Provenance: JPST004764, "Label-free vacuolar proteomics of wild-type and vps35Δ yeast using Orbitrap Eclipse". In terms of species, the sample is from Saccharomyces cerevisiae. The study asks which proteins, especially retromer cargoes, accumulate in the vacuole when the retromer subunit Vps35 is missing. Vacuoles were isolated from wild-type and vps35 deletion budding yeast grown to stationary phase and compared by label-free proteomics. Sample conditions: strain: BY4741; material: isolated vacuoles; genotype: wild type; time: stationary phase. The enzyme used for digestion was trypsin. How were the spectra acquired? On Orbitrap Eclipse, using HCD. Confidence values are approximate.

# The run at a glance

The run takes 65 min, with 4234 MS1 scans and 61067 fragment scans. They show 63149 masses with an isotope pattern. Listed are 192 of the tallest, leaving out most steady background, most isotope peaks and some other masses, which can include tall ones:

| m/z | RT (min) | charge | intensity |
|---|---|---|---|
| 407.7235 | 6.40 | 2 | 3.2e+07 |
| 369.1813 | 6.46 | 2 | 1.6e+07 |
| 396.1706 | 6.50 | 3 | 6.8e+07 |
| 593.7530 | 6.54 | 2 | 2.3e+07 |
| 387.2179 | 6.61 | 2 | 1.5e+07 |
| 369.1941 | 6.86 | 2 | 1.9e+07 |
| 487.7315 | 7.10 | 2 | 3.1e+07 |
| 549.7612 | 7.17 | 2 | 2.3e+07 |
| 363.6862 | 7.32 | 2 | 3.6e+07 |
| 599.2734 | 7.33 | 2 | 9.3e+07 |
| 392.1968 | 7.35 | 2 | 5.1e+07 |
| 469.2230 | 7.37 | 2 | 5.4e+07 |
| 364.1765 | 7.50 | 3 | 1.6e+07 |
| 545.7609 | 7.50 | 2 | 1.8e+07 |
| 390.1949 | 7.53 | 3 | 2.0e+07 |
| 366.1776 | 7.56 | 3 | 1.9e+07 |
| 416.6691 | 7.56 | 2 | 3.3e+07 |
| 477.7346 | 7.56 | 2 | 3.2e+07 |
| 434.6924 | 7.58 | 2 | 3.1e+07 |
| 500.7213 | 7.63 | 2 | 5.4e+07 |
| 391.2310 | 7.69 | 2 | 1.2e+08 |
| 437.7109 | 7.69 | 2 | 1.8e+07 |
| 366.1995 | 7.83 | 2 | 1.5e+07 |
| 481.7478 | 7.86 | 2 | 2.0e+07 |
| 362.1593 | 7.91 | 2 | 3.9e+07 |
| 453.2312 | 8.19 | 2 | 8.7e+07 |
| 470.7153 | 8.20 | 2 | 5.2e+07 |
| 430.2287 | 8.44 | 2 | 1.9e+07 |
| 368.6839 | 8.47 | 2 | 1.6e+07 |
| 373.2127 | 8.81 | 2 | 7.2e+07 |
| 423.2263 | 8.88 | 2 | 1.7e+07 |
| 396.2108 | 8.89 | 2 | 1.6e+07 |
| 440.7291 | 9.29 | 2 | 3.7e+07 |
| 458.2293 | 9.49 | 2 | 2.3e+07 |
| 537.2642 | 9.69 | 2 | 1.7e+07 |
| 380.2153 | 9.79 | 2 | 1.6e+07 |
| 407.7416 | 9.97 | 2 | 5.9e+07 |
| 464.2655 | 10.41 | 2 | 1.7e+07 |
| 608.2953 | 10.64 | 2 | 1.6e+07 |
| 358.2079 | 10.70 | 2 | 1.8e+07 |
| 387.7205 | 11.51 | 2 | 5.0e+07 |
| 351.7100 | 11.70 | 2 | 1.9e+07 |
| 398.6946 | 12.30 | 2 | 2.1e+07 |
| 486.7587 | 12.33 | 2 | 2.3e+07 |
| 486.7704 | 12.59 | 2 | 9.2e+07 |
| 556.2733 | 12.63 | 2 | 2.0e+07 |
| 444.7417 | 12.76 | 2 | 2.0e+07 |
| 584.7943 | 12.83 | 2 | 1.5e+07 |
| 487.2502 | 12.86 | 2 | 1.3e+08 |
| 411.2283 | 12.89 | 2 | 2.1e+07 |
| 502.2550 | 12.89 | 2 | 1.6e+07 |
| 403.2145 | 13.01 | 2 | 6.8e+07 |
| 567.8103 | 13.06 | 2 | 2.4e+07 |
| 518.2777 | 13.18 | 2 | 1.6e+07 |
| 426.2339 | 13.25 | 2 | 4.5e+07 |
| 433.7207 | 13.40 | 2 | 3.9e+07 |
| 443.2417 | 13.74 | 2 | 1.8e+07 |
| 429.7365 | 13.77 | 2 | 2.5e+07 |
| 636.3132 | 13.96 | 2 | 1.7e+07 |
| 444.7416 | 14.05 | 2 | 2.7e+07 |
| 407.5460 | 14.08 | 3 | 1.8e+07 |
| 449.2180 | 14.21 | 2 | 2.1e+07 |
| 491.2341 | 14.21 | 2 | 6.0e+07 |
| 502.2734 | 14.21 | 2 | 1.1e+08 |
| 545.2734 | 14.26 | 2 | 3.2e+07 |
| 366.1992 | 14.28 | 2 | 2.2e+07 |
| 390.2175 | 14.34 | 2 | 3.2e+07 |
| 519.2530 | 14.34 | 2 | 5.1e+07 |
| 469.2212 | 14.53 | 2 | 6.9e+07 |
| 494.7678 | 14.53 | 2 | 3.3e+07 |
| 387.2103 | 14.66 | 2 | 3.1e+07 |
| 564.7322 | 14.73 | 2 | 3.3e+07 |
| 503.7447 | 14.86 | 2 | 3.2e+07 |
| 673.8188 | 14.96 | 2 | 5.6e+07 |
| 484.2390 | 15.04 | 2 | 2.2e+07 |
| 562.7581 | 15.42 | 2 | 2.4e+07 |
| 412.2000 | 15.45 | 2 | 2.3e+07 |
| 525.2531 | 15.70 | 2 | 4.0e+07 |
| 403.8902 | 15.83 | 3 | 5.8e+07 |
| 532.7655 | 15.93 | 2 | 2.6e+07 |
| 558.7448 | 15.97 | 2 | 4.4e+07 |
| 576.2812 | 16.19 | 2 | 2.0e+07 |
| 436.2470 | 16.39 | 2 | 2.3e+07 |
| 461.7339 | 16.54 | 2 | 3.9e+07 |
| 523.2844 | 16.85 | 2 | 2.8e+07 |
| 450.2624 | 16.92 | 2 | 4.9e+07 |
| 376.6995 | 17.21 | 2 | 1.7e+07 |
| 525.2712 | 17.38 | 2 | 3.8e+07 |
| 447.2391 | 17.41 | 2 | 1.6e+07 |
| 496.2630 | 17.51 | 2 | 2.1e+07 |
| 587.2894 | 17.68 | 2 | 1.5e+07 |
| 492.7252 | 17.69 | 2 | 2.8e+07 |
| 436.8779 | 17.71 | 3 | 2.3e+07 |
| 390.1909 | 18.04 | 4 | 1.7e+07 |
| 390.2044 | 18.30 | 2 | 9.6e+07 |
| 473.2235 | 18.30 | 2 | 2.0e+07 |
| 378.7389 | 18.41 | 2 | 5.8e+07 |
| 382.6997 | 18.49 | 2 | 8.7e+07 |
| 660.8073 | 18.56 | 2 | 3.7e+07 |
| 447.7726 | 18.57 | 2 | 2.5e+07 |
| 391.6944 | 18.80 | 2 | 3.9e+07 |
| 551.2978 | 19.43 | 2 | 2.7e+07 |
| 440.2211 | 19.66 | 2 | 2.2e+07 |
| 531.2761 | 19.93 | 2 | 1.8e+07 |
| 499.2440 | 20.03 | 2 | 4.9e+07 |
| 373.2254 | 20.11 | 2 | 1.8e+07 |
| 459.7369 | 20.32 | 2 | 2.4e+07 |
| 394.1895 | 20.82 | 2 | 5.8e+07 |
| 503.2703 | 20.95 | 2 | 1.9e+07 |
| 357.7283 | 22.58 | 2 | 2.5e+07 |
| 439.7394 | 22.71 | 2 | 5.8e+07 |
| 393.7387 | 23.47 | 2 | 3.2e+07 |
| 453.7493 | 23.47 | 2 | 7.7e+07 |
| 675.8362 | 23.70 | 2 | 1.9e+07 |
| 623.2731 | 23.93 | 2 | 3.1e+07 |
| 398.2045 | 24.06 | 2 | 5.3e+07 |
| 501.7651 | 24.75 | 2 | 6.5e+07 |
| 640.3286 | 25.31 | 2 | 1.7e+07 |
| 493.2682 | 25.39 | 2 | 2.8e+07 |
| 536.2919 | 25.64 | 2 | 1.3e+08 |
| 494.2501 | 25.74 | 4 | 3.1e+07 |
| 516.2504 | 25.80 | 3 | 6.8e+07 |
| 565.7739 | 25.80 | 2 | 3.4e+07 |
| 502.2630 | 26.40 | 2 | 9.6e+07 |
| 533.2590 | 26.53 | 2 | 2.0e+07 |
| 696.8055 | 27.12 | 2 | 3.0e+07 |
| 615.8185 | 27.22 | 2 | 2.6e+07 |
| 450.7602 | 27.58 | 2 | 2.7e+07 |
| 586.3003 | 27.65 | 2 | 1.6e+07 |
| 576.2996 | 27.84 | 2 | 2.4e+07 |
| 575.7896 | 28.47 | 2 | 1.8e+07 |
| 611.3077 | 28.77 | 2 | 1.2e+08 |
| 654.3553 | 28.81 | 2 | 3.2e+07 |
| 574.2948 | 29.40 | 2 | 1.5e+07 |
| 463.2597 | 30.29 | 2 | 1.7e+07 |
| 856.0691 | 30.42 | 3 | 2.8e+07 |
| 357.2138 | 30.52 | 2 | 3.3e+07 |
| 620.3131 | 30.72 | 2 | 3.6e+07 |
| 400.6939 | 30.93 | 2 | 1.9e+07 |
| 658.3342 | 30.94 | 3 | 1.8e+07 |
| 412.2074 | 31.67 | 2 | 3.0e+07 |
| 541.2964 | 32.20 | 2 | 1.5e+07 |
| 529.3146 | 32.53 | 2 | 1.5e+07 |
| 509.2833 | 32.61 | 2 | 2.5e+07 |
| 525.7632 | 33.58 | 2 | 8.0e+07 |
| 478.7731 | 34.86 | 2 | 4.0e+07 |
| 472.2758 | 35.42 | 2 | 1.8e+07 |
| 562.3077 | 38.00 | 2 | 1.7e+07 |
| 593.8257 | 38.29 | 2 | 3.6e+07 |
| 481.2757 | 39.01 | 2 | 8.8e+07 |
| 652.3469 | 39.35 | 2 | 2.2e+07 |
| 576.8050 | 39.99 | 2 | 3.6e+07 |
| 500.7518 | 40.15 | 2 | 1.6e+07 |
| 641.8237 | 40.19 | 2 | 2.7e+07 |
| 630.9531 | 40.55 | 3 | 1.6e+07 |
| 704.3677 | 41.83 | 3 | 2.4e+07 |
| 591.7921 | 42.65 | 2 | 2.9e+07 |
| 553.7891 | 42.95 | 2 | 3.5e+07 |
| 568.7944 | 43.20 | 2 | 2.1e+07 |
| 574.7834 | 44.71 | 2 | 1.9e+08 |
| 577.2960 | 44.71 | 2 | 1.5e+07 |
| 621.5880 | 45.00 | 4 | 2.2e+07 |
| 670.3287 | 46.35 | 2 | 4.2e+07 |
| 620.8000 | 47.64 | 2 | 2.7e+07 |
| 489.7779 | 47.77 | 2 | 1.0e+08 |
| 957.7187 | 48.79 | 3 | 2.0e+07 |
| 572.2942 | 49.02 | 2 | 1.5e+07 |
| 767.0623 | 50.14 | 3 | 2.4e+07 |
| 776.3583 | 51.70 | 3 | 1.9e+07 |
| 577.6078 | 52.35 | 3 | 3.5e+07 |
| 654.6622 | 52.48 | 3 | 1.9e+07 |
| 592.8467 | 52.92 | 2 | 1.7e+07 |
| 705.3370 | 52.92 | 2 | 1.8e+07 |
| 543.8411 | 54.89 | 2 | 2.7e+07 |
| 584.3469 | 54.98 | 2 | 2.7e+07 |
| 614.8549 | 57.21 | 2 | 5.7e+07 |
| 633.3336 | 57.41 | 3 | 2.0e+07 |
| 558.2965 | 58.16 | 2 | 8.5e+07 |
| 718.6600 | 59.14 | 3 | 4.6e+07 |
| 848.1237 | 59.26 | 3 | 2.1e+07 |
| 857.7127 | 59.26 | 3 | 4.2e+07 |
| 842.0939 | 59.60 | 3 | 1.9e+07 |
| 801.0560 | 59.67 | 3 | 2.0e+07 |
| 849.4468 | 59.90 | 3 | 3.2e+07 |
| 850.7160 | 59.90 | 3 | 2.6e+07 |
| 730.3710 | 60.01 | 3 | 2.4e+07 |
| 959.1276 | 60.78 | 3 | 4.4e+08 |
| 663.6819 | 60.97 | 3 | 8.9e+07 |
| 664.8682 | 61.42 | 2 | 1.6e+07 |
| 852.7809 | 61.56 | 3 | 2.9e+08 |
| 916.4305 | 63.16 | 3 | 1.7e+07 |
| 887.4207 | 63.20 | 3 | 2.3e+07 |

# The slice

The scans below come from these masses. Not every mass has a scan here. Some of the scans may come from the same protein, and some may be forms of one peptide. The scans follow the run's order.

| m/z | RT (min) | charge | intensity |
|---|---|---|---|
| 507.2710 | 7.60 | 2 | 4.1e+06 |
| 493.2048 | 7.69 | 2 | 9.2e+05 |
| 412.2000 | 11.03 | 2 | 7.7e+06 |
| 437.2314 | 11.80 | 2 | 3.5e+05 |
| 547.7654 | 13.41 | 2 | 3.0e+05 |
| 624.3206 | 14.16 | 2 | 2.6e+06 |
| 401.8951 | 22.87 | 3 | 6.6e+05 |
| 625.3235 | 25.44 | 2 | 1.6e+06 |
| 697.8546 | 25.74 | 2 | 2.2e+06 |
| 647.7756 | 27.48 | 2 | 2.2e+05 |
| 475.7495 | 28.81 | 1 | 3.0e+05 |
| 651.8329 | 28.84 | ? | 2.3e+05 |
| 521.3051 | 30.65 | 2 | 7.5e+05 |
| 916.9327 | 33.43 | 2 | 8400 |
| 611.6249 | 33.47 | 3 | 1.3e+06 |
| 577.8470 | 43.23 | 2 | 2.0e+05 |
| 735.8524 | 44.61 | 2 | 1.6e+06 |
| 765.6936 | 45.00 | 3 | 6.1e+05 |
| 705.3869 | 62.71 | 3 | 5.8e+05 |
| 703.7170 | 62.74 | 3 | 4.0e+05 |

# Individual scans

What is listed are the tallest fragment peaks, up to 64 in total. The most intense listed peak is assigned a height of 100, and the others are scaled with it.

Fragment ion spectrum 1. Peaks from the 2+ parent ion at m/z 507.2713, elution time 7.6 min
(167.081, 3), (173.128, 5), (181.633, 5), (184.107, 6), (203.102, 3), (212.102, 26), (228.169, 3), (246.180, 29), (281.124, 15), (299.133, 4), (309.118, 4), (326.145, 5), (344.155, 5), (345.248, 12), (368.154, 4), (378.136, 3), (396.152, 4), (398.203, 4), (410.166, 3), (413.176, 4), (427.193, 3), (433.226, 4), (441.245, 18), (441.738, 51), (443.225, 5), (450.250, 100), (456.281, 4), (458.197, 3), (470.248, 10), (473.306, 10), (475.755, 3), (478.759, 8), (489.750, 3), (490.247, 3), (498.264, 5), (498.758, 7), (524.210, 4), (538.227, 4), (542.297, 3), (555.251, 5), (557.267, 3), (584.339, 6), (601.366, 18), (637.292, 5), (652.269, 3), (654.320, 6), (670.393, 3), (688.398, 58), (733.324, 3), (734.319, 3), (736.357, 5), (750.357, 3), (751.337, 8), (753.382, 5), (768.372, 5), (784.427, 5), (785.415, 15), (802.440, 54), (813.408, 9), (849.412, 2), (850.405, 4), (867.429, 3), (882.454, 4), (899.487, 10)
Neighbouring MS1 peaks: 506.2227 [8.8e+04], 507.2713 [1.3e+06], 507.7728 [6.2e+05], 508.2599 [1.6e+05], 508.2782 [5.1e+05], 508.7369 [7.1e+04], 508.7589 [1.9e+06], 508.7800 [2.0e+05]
Assignments: y2 +VK at 246.18, y3 +V at 345.25, y4 +Q at 473.31, y5 +Q at 601.37, y6 +S at 688.40, y7 +N at 802.44, y8 +P at 899.49, y8++ at 450.25, y9++ +G at 478.76, b3 +GGP at 212.10, b4 +N at 326.15, b5 +S at 413.18, b9 at 867.43, y2-H2O at 228.17, y4-NH3 at 456.28, y5-NH3 at 584.34, y7-H2O at 784.43, y7-NH3 at 785.42, y8-H2O++ at 441.25, y8-NH3++ at 441.74, y9-NH3++ at 470.25, b4-NH3 at 309.12, b5-NH3 at 396.15, b6-NH3 at 524.21, b7-NH3 at 652.27, b8-H2O at 750.36, b8-NH3 at 751.34, b9-H2O at 849.41, b9-NH3 at 850.41, a3 at 184.11, precursor-H2O++ at 498.26, precursor-NH3++ at 498.76, int. PNS-H2O at 281.12, int. PNS at 299.13, int. SQQ at 344.16, int. PNSQ at 427.19, int. SQQV at 443.23, int. NSQQ at 458.20, int. PNSQQ at 555.25, int. PNSQQV at 654.32
Possible sequences:
* GGPNSQQVVK [99%]
From: Dipeptidyl aminopeptidase B (DAP2, P18962)

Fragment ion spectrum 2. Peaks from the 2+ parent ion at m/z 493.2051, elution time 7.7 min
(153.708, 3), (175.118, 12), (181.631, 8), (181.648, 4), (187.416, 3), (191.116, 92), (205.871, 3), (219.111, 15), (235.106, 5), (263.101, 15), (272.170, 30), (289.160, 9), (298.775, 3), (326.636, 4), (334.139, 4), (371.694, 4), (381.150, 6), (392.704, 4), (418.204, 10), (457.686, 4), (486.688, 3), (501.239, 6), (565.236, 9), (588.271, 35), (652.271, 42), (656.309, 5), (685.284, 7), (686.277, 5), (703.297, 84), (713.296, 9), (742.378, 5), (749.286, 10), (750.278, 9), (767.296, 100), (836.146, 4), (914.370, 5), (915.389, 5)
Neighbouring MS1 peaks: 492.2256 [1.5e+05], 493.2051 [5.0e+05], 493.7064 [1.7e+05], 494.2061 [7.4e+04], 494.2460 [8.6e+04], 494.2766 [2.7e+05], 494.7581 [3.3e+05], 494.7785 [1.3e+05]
Assignments: y1 +R at 175.12, y2 +N at 289.16, y3 +E at 418.20, y4 +M(+15.99) at 565.24, y5 +S at 652.27, y5++ at 326.64, y6 +D at 767.30, y7 +F at 914.37, y7++ at 457.69, b2 +AF at 219.11, b3 +D at 334.14, y4-CH4SO at 501.24, y5-CH4SO at 588.27, y6-CH4SO at 703.30, y6-H2O at 749.29, y6-NH3 at 750.28, a2 at 191.12, int. FD-CO at 235.11, int. FD at 263.10
Possible sequences:
* AFDSM(+15.99)ENR [99%]
From: Dipeptidyl aminopeptidase B (DAP2, P18962)

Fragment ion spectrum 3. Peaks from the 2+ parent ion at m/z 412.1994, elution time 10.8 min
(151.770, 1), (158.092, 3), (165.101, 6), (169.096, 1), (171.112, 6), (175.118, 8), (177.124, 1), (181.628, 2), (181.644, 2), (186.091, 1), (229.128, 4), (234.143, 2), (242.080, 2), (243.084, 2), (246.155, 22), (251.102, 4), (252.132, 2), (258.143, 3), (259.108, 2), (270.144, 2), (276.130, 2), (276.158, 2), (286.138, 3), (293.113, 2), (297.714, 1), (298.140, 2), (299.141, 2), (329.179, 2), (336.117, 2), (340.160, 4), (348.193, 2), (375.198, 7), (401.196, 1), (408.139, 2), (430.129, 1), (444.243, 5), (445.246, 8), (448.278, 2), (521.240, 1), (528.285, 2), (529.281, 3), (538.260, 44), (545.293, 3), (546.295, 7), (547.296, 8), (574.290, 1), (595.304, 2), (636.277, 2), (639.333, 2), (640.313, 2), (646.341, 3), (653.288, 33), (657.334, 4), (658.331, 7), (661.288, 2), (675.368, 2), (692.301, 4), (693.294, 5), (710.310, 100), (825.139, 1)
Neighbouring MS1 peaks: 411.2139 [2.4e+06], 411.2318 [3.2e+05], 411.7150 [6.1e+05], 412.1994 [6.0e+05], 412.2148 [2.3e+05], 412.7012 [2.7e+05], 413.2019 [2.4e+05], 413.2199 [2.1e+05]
Assignments: y1 +R at 175.12, y2 +A at 246.16, y3 +E at 375.20, y4 +Y at 538.26, y5 +D at 653.29, y6 +G at 710.31, b2 +LG at 171.11, b3 +D at 286.14, y1-NH3 at 158.09, y2-NH3 at 229.13, y6-H2O at 692.30, a3 at 258.14, int. YE at 293.11, int. GDY at 336.12, int. DYE at 408.14
Possible sequences:
* LGDYEAR [99%]
From: Dipeptidyl aminopeptidase B (DAP2, P18962)

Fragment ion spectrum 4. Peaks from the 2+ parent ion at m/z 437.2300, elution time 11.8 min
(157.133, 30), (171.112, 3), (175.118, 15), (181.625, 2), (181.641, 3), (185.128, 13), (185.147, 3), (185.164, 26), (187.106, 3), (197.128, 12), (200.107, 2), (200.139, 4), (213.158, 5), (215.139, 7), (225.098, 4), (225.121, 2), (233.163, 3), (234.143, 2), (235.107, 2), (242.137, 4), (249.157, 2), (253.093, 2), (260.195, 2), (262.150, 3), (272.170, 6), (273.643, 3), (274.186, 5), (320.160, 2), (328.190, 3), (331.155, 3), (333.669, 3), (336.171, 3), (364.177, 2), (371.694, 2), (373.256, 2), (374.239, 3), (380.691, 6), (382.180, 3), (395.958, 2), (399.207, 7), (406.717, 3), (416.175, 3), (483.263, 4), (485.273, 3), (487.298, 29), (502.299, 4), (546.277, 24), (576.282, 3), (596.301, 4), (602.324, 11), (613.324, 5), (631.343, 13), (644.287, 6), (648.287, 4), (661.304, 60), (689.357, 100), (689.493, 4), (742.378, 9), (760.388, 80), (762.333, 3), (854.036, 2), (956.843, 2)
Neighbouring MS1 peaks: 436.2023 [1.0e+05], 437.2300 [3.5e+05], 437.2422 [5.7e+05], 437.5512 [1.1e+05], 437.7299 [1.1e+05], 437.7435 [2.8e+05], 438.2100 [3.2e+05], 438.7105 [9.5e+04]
Assignments: y1 +R at 175.12, y2 +S at 262.15, y3 +H at 399.21, y4 +F at 546.28, y4++ at 273.64, y5 +D at 661.30, y5++ at 331.16, y6++ +V at 380.69, b2 +IV at 213.16, b3 +D at 328.19, y3-NH3 at 382.18, y5-NH3 at 644.29, a2 at 185.16, int. HS at 225.10
Possible sequences:
* IVDFHSR [99%]
From: Dipeptidyl aminopeptidase B (DAP2, P18962)

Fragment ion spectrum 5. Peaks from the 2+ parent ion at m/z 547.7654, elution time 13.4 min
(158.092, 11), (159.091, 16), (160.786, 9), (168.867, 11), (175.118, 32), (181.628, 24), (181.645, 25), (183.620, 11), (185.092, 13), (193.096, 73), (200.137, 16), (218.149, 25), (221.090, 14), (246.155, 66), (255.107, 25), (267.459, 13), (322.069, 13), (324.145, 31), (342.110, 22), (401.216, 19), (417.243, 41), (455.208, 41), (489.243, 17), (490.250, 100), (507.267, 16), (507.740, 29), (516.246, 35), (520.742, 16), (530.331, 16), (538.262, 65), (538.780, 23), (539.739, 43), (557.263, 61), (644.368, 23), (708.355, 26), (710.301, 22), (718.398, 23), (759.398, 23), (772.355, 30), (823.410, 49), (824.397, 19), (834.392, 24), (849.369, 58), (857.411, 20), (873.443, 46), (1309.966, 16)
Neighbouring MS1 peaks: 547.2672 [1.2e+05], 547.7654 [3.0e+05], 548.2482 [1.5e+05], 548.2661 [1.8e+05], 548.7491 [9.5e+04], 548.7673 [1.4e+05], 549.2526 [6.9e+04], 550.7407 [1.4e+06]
Compared with scan 3, the neutral mass is about 271.13 Da heavier. Shared peaks include scan 3's y1, y2, y4 and y6. Shifted by that mass: that scan's b3 to 557.26 (b5 here).
Assignments: y1 +R at 175.12, y2 +A at 246.16, y4 +YE at 538.26, y6 +GD at 710.30, y8++ +RL at 490.25, b5 at 557.26, b7 +YE at 849.37, y1-NH3 at 158.09, b2-NH3 at 255.11
Possible sequences:
* DRLGDYEAR [99%]
From: Dipeptidyl aminopeptidase B (DAP2, P18962)

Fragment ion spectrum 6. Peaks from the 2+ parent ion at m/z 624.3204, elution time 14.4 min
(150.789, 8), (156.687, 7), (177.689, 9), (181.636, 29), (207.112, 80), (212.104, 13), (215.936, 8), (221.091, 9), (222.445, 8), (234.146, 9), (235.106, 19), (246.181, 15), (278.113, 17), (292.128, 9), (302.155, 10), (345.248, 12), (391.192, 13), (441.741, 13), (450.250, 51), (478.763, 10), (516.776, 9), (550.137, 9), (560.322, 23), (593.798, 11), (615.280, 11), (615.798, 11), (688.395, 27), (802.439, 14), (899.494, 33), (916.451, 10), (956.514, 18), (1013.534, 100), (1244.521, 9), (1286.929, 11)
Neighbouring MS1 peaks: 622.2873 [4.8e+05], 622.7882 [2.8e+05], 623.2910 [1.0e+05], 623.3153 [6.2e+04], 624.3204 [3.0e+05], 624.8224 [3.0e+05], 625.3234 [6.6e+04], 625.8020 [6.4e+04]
Compared with scan 1, the neutral mass is about 234.10 Da heavier. Shared peaks include that scan's y2, y3, y6, y7, y8, y8++ and y9++.
Assignments: y2 +VK at 246.18, y3 +V at 345.25, y6 +SQQ at 688.40, y7 +N at 802.44, y8 +P at 899.49, y8++ at 450.25, y9 +G at 956.51, y9++ at 478.76, y10 +G at 1013.53, b2 +AY at 235.11, b3 +G at 292.13, y8-NH3++ at 441.74, a2 at 207.11, int. PN at 212.10, int. YG at 221.09, int. YGG at 278.11
Possible sequences:
* AYGGPNSQQVVK [99%]
From: Dipeptidyl aminopeptidase B (DAP2, P18962)

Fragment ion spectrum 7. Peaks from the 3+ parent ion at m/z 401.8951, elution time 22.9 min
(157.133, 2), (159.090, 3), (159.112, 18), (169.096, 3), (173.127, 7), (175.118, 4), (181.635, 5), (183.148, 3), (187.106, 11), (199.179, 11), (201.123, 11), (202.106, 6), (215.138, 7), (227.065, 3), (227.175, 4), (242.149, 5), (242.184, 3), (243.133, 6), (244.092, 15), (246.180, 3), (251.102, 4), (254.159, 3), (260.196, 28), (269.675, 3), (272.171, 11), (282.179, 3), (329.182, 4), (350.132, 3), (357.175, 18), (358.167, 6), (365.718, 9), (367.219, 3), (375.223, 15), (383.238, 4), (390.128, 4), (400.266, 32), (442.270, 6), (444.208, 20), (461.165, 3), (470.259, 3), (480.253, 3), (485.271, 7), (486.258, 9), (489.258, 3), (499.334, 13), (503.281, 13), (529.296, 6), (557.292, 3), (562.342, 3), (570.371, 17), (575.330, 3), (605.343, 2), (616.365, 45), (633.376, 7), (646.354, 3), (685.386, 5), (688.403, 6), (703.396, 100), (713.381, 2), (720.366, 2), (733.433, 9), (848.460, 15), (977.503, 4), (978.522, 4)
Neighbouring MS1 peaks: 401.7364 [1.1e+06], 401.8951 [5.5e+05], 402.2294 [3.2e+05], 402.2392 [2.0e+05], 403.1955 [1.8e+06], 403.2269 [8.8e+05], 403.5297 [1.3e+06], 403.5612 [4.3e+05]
Assignments: y3 +PRK at 400.27, y4 +V at 499.33, y5 +A at 570.37, y6 +Y at 733.43, y6++ at 367.22, y7 +D at 848.46, y8 +E at 977.50, y8++ at 489.26, b2 +IL at 227.18, y3-NH3 at 383.24, y8-H2O++ at 480.25, a2 at 199.18, int. DYA at 350.13
Possible sequences:
* ILEDYAVPRK [99%]
From: Dipeptidyl aminopeptidase B (DAP2, P18962)

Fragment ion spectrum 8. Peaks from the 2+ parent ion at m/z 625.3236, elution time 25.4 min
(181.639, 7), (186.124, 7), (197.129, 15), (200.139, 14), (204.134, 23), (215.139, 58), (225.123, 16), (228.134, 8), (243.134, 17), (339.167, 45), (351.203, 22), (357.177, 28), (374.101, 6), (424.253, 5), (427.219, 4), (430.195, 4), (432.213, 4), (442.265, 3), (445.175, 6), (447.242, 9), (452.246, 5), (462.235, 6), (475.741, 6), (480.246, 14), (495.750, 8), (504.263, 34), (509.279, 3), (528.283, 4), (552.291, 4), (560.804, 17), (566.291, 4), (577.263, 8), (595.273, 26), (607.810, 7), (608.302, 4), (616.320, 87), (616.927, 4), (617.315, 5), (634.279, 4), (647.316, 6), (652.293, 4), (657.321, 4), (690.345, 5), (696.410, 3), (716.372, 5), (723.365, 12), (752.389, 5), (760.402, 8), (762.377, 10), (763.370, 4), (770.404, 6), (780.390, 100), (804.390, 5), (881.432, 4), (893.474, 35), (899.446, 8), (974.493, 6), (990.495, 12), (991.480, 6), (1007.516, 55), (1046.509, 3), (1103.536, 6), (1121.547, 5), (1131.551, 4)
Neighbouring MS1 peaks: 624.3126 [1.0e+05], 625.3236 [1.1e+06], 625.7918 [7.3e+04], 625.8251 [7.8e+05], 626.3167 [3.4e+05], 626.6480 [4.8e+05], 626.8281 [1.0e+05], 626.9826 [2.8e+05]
Assignments: y2 +GK at 204.13, y3 +F at 351.20, y4 +E at 480.25, y5 +D at 595.27, y6 +K at 723.37, y7 +G at 780.39, y8 +L at 893.47, y8++ at 447.24, y9 +N at 1007.52, y9++ at 504.26, y10++ +L at 560.80, b2 +EL at 243.13, b3 +N at 357.18, b7 at 770.40, b8 +E at 899.45, b9 +F at 1046.51, b10 +G at 1103.54, y2-H2O at 186.12, y4-H2O at 462.24, y5-H2O at 577.26, y7-H2O at 762.38, y7-NH3 at 763.37, y9-NH3 at 990.50, y9-NH3++ at 495.75, y10-NH3++ at 552.29, b2-H2O at 225.12, b3-H2O at 339.17, b7-H2O at 752.39, b8-H2O at 881.43, a2 at 215.14, precursor-H2O++ at 616.32, int. LN-CO at 200.14, int. LN at 228.13, int. GKDE at 430.20
Possible sequences:
* ELNLGKDEFGK [99%]
From: Dipeptidyl aminopeptidase B (DAP2, P18962)

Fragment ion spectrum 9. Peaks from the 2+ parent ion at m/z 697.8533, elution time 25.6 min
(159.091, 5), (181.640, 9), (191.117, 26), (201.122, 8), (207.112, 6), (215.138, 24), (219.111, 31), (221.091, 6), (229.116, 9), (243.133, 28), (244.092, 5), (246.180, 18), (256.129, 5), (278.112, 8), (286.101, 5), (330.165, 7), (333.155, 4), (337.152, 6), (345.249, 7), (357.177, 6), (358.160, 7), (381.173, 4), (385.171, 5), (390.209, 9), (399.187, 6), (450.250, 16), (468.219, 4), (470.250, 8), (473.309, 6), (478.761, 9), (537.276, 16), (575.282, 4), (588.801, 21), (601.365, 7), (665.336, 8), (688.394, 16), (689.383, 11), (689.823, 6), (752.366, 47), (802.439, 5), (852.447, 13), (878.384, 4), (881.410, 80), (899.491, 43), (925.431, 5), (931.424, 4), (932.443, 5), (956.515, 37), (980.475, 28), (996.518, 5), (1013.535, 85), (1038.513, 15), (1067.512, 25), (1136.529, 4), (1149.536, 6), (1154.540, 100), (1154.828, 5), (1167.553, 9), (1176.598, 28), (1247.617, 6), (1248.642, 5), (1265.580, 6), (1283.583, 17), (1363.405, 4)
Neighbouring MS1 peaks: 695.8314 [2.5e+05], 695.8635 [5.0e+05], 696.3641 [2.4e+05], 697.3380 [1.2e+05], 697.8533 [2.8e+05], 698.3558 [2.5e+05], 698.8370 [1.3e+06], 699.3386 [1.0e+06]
Compared with scan 6, the neutral mass is about 147.07 Da heavier. The peaks in common include that scan's y3, y6, y7, y8, y8++, y9, y9++ and y10.
Assignments: y2 +VK at 246.18, y3 +V at 345.25, y4 +Q at 473.31, y5 +Q at 601.37, y6 +S at 688.39, y7 +N at 802.44, y8 +P at 899.49, y8++ at 450.25, y9 +G at 956.52, y9++ at 478.76, y10 +G at 1013.54, y11 +Y at 1176.60, y11++ at 588.80, b2 +FA at 219.11, b11 at 1149.54, y9-NH3++ at 470.25, y10-NH3 at 996.52, a2 at 191.12, int. YGG at 278.11
Possible sequences:
* FAYGGPNSQQVVK [99%]
From: Dipeptidyl aminopeptidase B (DAP2, P18962)

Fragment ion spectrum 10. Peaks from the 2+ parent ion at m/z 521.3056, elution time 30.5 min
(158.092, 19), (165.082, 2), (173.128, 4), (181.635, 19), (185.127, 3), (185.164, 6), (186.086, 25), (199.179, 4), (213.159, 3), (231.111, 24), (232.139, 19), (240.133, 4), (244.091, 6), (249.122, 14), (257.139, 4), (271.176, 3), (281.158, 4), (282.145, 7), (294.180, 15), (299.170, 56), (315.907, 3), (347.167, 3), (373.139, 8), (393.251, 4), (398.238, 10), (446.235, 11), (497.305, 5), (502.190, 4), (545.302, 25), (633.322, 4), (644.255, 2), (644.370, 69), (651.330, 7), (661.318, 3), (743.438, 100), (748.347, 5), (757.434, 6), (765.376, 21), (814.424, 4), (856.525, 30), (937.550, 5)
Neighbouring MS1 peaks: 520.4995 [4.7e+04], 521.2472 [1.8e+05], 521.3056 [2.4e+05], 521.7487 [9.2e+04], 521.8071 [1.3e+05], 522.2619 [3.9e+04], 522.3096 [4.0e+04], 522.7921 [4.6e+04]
Assignments: y2 +GR at 232.14, y3 +D at 347.17, y4 +V at 446.24, y5 +V at 545.30, y6 +V at 644.37, y7 +V at 743.44, y8 +I at 856.53, b2 +NA at 186.09, b3 +I at 299.17, b4 +V at 398.24, b5 +V at 497.31, b3-H2O at 281.16, b3-NH3 at 282.15, a2 at 158.09, a3 at 271.18, int. AI at 185.13, int. IV-CO at 185.16, int. IV at 213.16
Possible sequences:
* NAIVVVVDGR [99%]
From: Dipeptidyl aminopeptidase B (DAP2, P18962)

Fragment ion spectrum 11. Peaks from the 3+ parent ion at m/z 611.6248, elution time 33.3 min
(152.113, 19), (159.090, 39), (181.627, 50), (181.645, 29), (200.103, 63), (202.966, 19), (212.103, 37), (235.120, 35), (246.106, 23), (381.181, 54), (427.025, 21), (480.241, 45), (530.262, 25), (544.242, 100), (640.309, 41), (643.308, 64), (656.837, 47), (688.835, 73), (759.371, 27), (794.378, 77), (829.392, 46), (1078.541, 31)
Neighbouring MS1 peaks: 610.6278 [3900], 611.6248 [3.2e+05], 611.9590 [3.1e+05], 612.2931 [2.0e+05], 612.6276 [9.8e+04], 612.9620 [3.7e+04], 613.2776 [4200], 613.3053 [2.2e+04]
Assignments: y3 +SM(+15.99)K at 381.18, y4 +Y at 544.24, y5 +V at 643.31, y6 +W at 829.39, y10++ at 640.31, y11++ +P at 688.84, y13++ +PN at 794.38, b3 +SGT at 246.11, y4-CH4SO at 480.24, y11-CH4SO++ at 656.84, int. PN at 212.10, int. PH at 235.12, imm. W at 159.09
Possible sequences:
* SGTPNPHAELWVYSM(+15.99)K [90%]
From: Dipeptidyl aminopeptidase B (DAP2, P18962)

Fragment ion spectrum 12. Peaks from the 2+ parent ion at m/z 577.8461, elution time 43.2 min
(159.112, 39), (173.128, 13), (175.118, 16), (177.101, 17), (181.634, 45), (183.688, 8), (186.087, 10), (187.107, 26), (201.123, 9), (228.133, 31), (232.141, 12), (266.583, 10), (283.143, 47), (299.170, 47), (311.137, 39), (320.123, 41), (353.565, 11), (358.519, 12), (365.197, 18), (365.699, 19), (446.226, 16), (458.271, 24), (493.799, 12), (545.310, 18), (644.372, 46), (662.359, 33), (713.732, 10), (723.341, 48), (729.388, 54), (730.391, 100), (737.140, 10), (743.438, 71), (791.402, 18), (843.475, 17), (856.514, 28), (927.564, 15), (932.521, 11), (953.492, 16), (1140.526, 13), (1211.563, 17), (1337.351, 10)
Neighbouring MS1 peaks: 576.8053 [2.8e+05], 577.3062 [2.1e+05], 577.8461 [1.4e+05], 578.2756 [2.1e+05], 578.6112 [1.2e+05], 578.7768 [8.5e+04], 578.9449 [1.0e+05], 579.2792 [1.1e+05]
Compared with scan 10, the neutral mass is about 113.08 Da heavier. Recurring here: that scan's y2, y5, y6, y7 and y8. Moved by the same mass: that scan's b2 to 299.17 (b3 here).
Assignments: y1 +R at 175.12, y2 +G at 232.14, y5 +VVD at 545.31, y6 +V at 644.37, y7 +V at 743.44, y8 +I at 856.51, y9 +A at 927.56, b2 +LN at 228.13, b3 +A at 299.17
Possible sequences:
* LNAIVVVVDGR [99%]
From: Dipeptidyl aminopeptidase B (DAP2, P18962)

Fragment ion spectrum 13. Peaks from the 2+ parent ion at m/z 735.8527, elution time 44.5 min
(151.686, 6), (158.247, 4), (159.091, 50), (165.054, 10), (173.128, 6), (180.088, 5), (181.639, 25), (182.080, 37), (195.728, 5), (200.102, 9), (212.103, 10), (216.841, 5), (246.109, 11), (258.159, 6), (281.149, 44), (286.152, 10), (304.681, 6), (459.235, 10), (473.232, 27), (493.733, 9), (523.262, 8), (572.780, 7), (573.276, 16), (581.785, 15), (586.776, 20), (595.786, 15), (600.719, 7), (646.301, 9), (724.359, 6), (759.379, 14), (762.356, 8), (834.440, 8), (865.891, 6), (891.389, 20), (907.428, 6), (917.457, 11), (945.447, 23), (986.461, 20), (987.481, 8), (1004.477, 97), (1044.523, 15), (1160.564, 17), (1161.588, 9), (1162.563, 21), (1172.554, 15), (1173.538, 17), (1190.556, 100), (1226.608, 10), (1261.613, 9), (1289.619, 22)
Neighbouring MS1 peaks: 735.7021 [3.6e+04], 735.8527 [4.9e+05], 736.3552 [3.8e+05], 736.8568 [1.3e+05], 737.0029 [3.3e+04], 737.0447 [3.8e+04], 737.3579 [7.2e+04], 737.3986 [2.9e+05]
Compared with scan 11, this peptide measures about 362.16 Da lighter. The peaks in common include scan 11's b3. Shifted by that mass, divided by the ion's charge: that scan's y4 to 182.08 (y1 here), y5 to 281.15 (y2 here), y10++ to 459.24 (y7++ here).
Assignments: y1 +Y at 182.08, y2 +V at 281.15, y7 at 917.46, y7++ at 459.24, b3 +SGT at 246.11, b8 at 762.36, b9 +E at 891.39, b10 +L at 1004.48, b11 +W at 1190.56, b11++ at 595.79, b12 +V at 1289.62, b10-H2O at 986.46, b10-H2O++ at 493.73, b11-H2O at 1172.55, b11-NH3 at 1173.54, b11-H2O++ at 586.78, a11 at 1162.56, int. PN at 212.10, int. WV-CO at 258.16, int. WV at 286.15, imm. W at 159.09
Possible sequences:
* SGTPNPHAELWVY [99%]
From: Dipeptidyl aminopeptidase B (DAP2, P18962)

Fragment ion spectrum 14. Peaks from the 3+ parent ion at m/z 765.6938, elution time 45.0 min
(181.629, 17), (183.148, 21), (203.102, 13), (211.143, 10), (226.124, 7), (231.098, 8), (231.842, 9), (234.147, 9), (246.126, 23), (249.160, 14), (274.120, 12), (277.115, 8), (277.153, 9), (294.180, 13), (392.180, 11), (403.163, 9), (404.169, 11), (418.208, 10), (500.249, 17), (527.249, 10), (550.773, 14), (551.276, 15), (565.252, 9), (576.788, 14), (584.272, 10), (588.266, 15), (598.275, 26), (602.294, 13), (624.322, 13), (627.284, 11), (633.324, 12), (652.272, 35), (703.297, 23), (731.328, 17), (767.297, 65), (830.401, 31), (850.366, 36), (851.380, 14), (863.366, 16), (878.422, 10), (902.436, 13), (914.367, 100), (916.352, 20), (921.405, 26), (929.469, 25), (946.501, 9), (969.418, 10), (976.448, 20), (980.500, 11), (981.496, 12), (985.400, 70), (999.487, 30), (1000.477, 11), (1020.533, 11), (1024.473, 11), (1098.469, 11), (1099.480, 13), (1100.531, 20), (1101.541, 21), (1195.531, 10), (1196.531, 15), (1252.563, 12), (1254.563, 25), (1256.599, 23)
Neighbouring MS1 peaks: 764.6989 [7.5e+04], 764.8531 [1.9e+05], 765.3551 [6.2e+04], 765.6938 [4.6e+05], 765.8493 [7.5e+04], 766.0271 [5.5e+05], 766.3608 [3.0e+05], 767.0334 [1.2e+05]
Against scan 2, the neutral mass is about 1309.66 Da heavier. The peaks in common include that scan's y3, y5, y6 and y7.
Assignments: y3 +ENR at 418.21, y5 +SM(+15.99) at 652.27, y6 +D at 767.30, y7 +F at 914.37, y8 +A at 985.40, y9 +L at 1098.47, y10 +P at 1195.53, y10++ at 598.28, y11 +G at 1252.56, b2 +TE at 231.10, b5 +GKW at 602.29, b6 +E at 731.33, b7 +V at 830.40, b8 +V at 929.47, b10 +NG at 1100.53, b10++ at 550.77, y4-H2O++ at 274.12, y6-CH4SO at 703.30, y7-CH4SO at 850.37, y8-CH4SO at 921.41, y18-NH3++ at 1024.47, b5-H2O at 584.27, a2 at 203.10, int. PL-CO at 183.15, int. PL at 211.14, b10++ isotope at 551.28, y9 isotope at 1099.48, b10 isotope at 1101.54, y10 isotope at 1196.53
Possible sequences:
* TEGKWEVVNGPLAFDSM(+15.99)ENR [99%]
From: Dipeptidyl aminopeptidase B (DAP2, P18962)

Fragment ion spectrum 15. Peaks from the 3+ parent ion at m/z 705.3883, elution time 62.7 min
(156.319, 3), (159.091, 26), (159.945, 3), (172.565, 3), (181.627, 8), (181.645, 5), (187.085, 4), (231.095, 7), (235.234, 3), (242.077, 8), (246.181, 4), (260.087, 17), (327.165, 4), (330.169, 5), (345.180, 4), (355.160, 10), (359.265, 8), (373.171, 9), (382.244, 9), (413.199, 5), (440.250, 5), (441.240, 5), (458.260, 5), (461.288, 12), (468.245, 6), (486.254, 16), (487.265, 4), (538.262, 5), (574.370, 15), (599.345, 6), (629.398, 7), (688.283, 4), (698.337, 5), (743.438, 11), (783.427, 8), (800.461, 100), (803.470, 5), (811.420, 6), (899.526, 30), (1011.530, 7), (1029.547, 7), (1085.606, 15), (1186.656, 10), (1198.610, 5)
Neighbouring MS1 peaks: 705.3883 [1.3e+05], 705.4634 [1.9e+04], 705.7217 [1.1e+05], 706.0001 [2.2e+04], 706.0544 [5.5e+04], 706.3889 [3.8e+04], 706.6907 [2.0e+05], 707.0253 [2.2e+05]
Assignments: y2 +VK at 246.18, y3 +L at 359.27, y6 +GNV at 629.40, y7 +N at 743.44, y8 +G at 800.46, y9 +V at 899.53, y10 +W at 1085.61, y11 +T at 1186.66, b3 +DGS at 260.09, b4 +L at 373.17, b5 +L at 486.25, b6 +I at 599.35, b10 at 1029.55, y8-NH3 at 783.43, b3-H2O at 242.08, b4-H2O at 355.16, b5-H2O at 468.25, b8-H2O at 811.42, b10-H2O at 1011.53, a5 at 458.26, int. TE at 231.10, imm. W at 159.09
Possible sequences:
* DGSLLITEVTWVGNGNVLVK [99%]
From: Dipeptidyl aminopeptidase B (DAP2, P18962)

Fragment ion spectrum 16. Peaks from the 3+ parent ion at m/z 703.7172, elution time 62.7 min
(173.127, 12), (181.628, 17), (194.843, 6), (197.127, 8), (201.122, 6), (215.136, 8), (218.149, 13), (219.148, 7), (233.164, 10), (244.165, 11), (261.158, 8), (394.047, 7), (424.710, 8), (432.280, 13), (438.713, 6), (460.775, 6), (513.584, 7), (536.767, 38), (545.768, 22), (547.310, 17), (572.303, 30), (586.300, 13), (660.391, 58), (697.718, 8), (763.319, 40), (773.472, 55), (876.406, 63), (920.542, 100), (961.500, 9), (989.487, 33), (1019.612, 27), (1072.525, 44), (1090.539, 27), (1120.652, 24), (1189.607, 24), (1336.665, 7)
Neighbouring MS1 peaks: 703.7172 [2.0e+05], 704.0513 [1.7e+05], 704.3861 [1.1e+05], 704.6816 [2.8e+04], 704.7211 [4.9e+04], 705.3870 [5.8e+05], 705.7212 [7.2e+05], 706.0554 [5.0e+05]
Assignments: y2 +AK at 218.15, y4 +TI at 432.28, y5 +D at 547.31, y6 +I at 660.39, y7 +L at 773.47, y8 +F at 920.54, y8++ at 460.78, y9 +V at 1019.61, y10 +T at 1120.65, b7 at 763.32, b8 +I at 876.41, b8++ at 438.71, b9 +L at 989.49, b10 +T at 1090.54, b10++ at 545.77, b11 +V at 1189.61, b12 +F at 1336.67, y2-NH3 at 201.12, b10-H2O at 1072.53, b10-H2O++ at 536.77, b11-H2O++ at 586.30, precursor-H2O+++ at 697.72, int. LT-H2O at 197.13, int. LT at 215.14, int. FL-CO at 233.16, int. FL at 261.16
Possible sequences:
* TTDRSSDILTVFLIDTIAK [99%]
From: Dipeptidyl aminopeptidase B (DAP2, P18962)

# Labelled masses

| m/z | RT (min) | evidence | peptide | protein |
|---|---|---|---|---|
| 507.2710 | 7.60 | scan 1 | GGPNSQQVVK | DAP2 |
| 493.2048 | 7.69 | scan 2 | AFDSM(+15.99)ENR | DAP2 |
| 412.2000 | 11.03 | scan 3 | LGDYEAR | DAP2 |
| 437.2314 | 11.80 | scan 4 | IVDFHSR | DAP2 |
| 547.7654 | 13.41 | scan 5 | DRLGDYEAR | DAP2 |
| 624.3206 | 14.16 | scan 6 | AYGGPNSQQVVK | DAP2 |
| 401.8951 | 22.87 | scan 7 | ILEDYAVPRK | DAP2 |
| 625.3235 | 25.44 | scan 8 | ELNLGKDEFGK | DAP2 |
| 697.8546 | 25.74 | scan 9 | FAYGGPNSQQVVK | DAP2 |
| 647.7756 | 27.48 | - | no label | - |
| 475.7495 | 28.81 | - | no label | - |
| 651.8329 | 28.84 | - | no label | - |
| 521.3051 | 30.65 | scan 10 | NAIVVVVDGR | DAP2 |
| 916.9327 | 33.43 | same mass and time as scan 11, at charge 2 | SGTPNPHAELWVYSM(+15.99)K | DAP2 |
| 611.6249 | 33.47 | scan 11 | SGTPNPHAELWVYSM(+15.99)K | DAP2 |
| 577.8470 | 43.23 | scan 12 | LNAIVVVVDGR | DAP2 |
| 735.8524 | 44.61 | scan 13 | SGTPNPHAELWVY | DAP2 |
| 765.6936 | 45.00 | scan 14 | TEGKWEVVNGPLAFDSM(+15.99)ENR | DAP2 |
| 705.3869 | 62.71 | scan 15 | DGSLLITEVTWVGNGNVLVK | DAP2 |
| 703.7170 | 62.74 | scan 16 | TTDRSSDILTVFLIDTIAK | DAP2 |

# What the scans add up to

- Scans 1, 2, 3, 4, 5, 6, 7, 8, 9, 10, 11, 12, 13, 14, 15 and 16: 16 peptides of Dipeptidyl aminopeptidase B (DAP2, P18962). These scans cover residues 297-312, 327-365, 429-448, 511-517, 544-553, 557-567, 594-606, 620-630 and 645-653 of its 818 residues.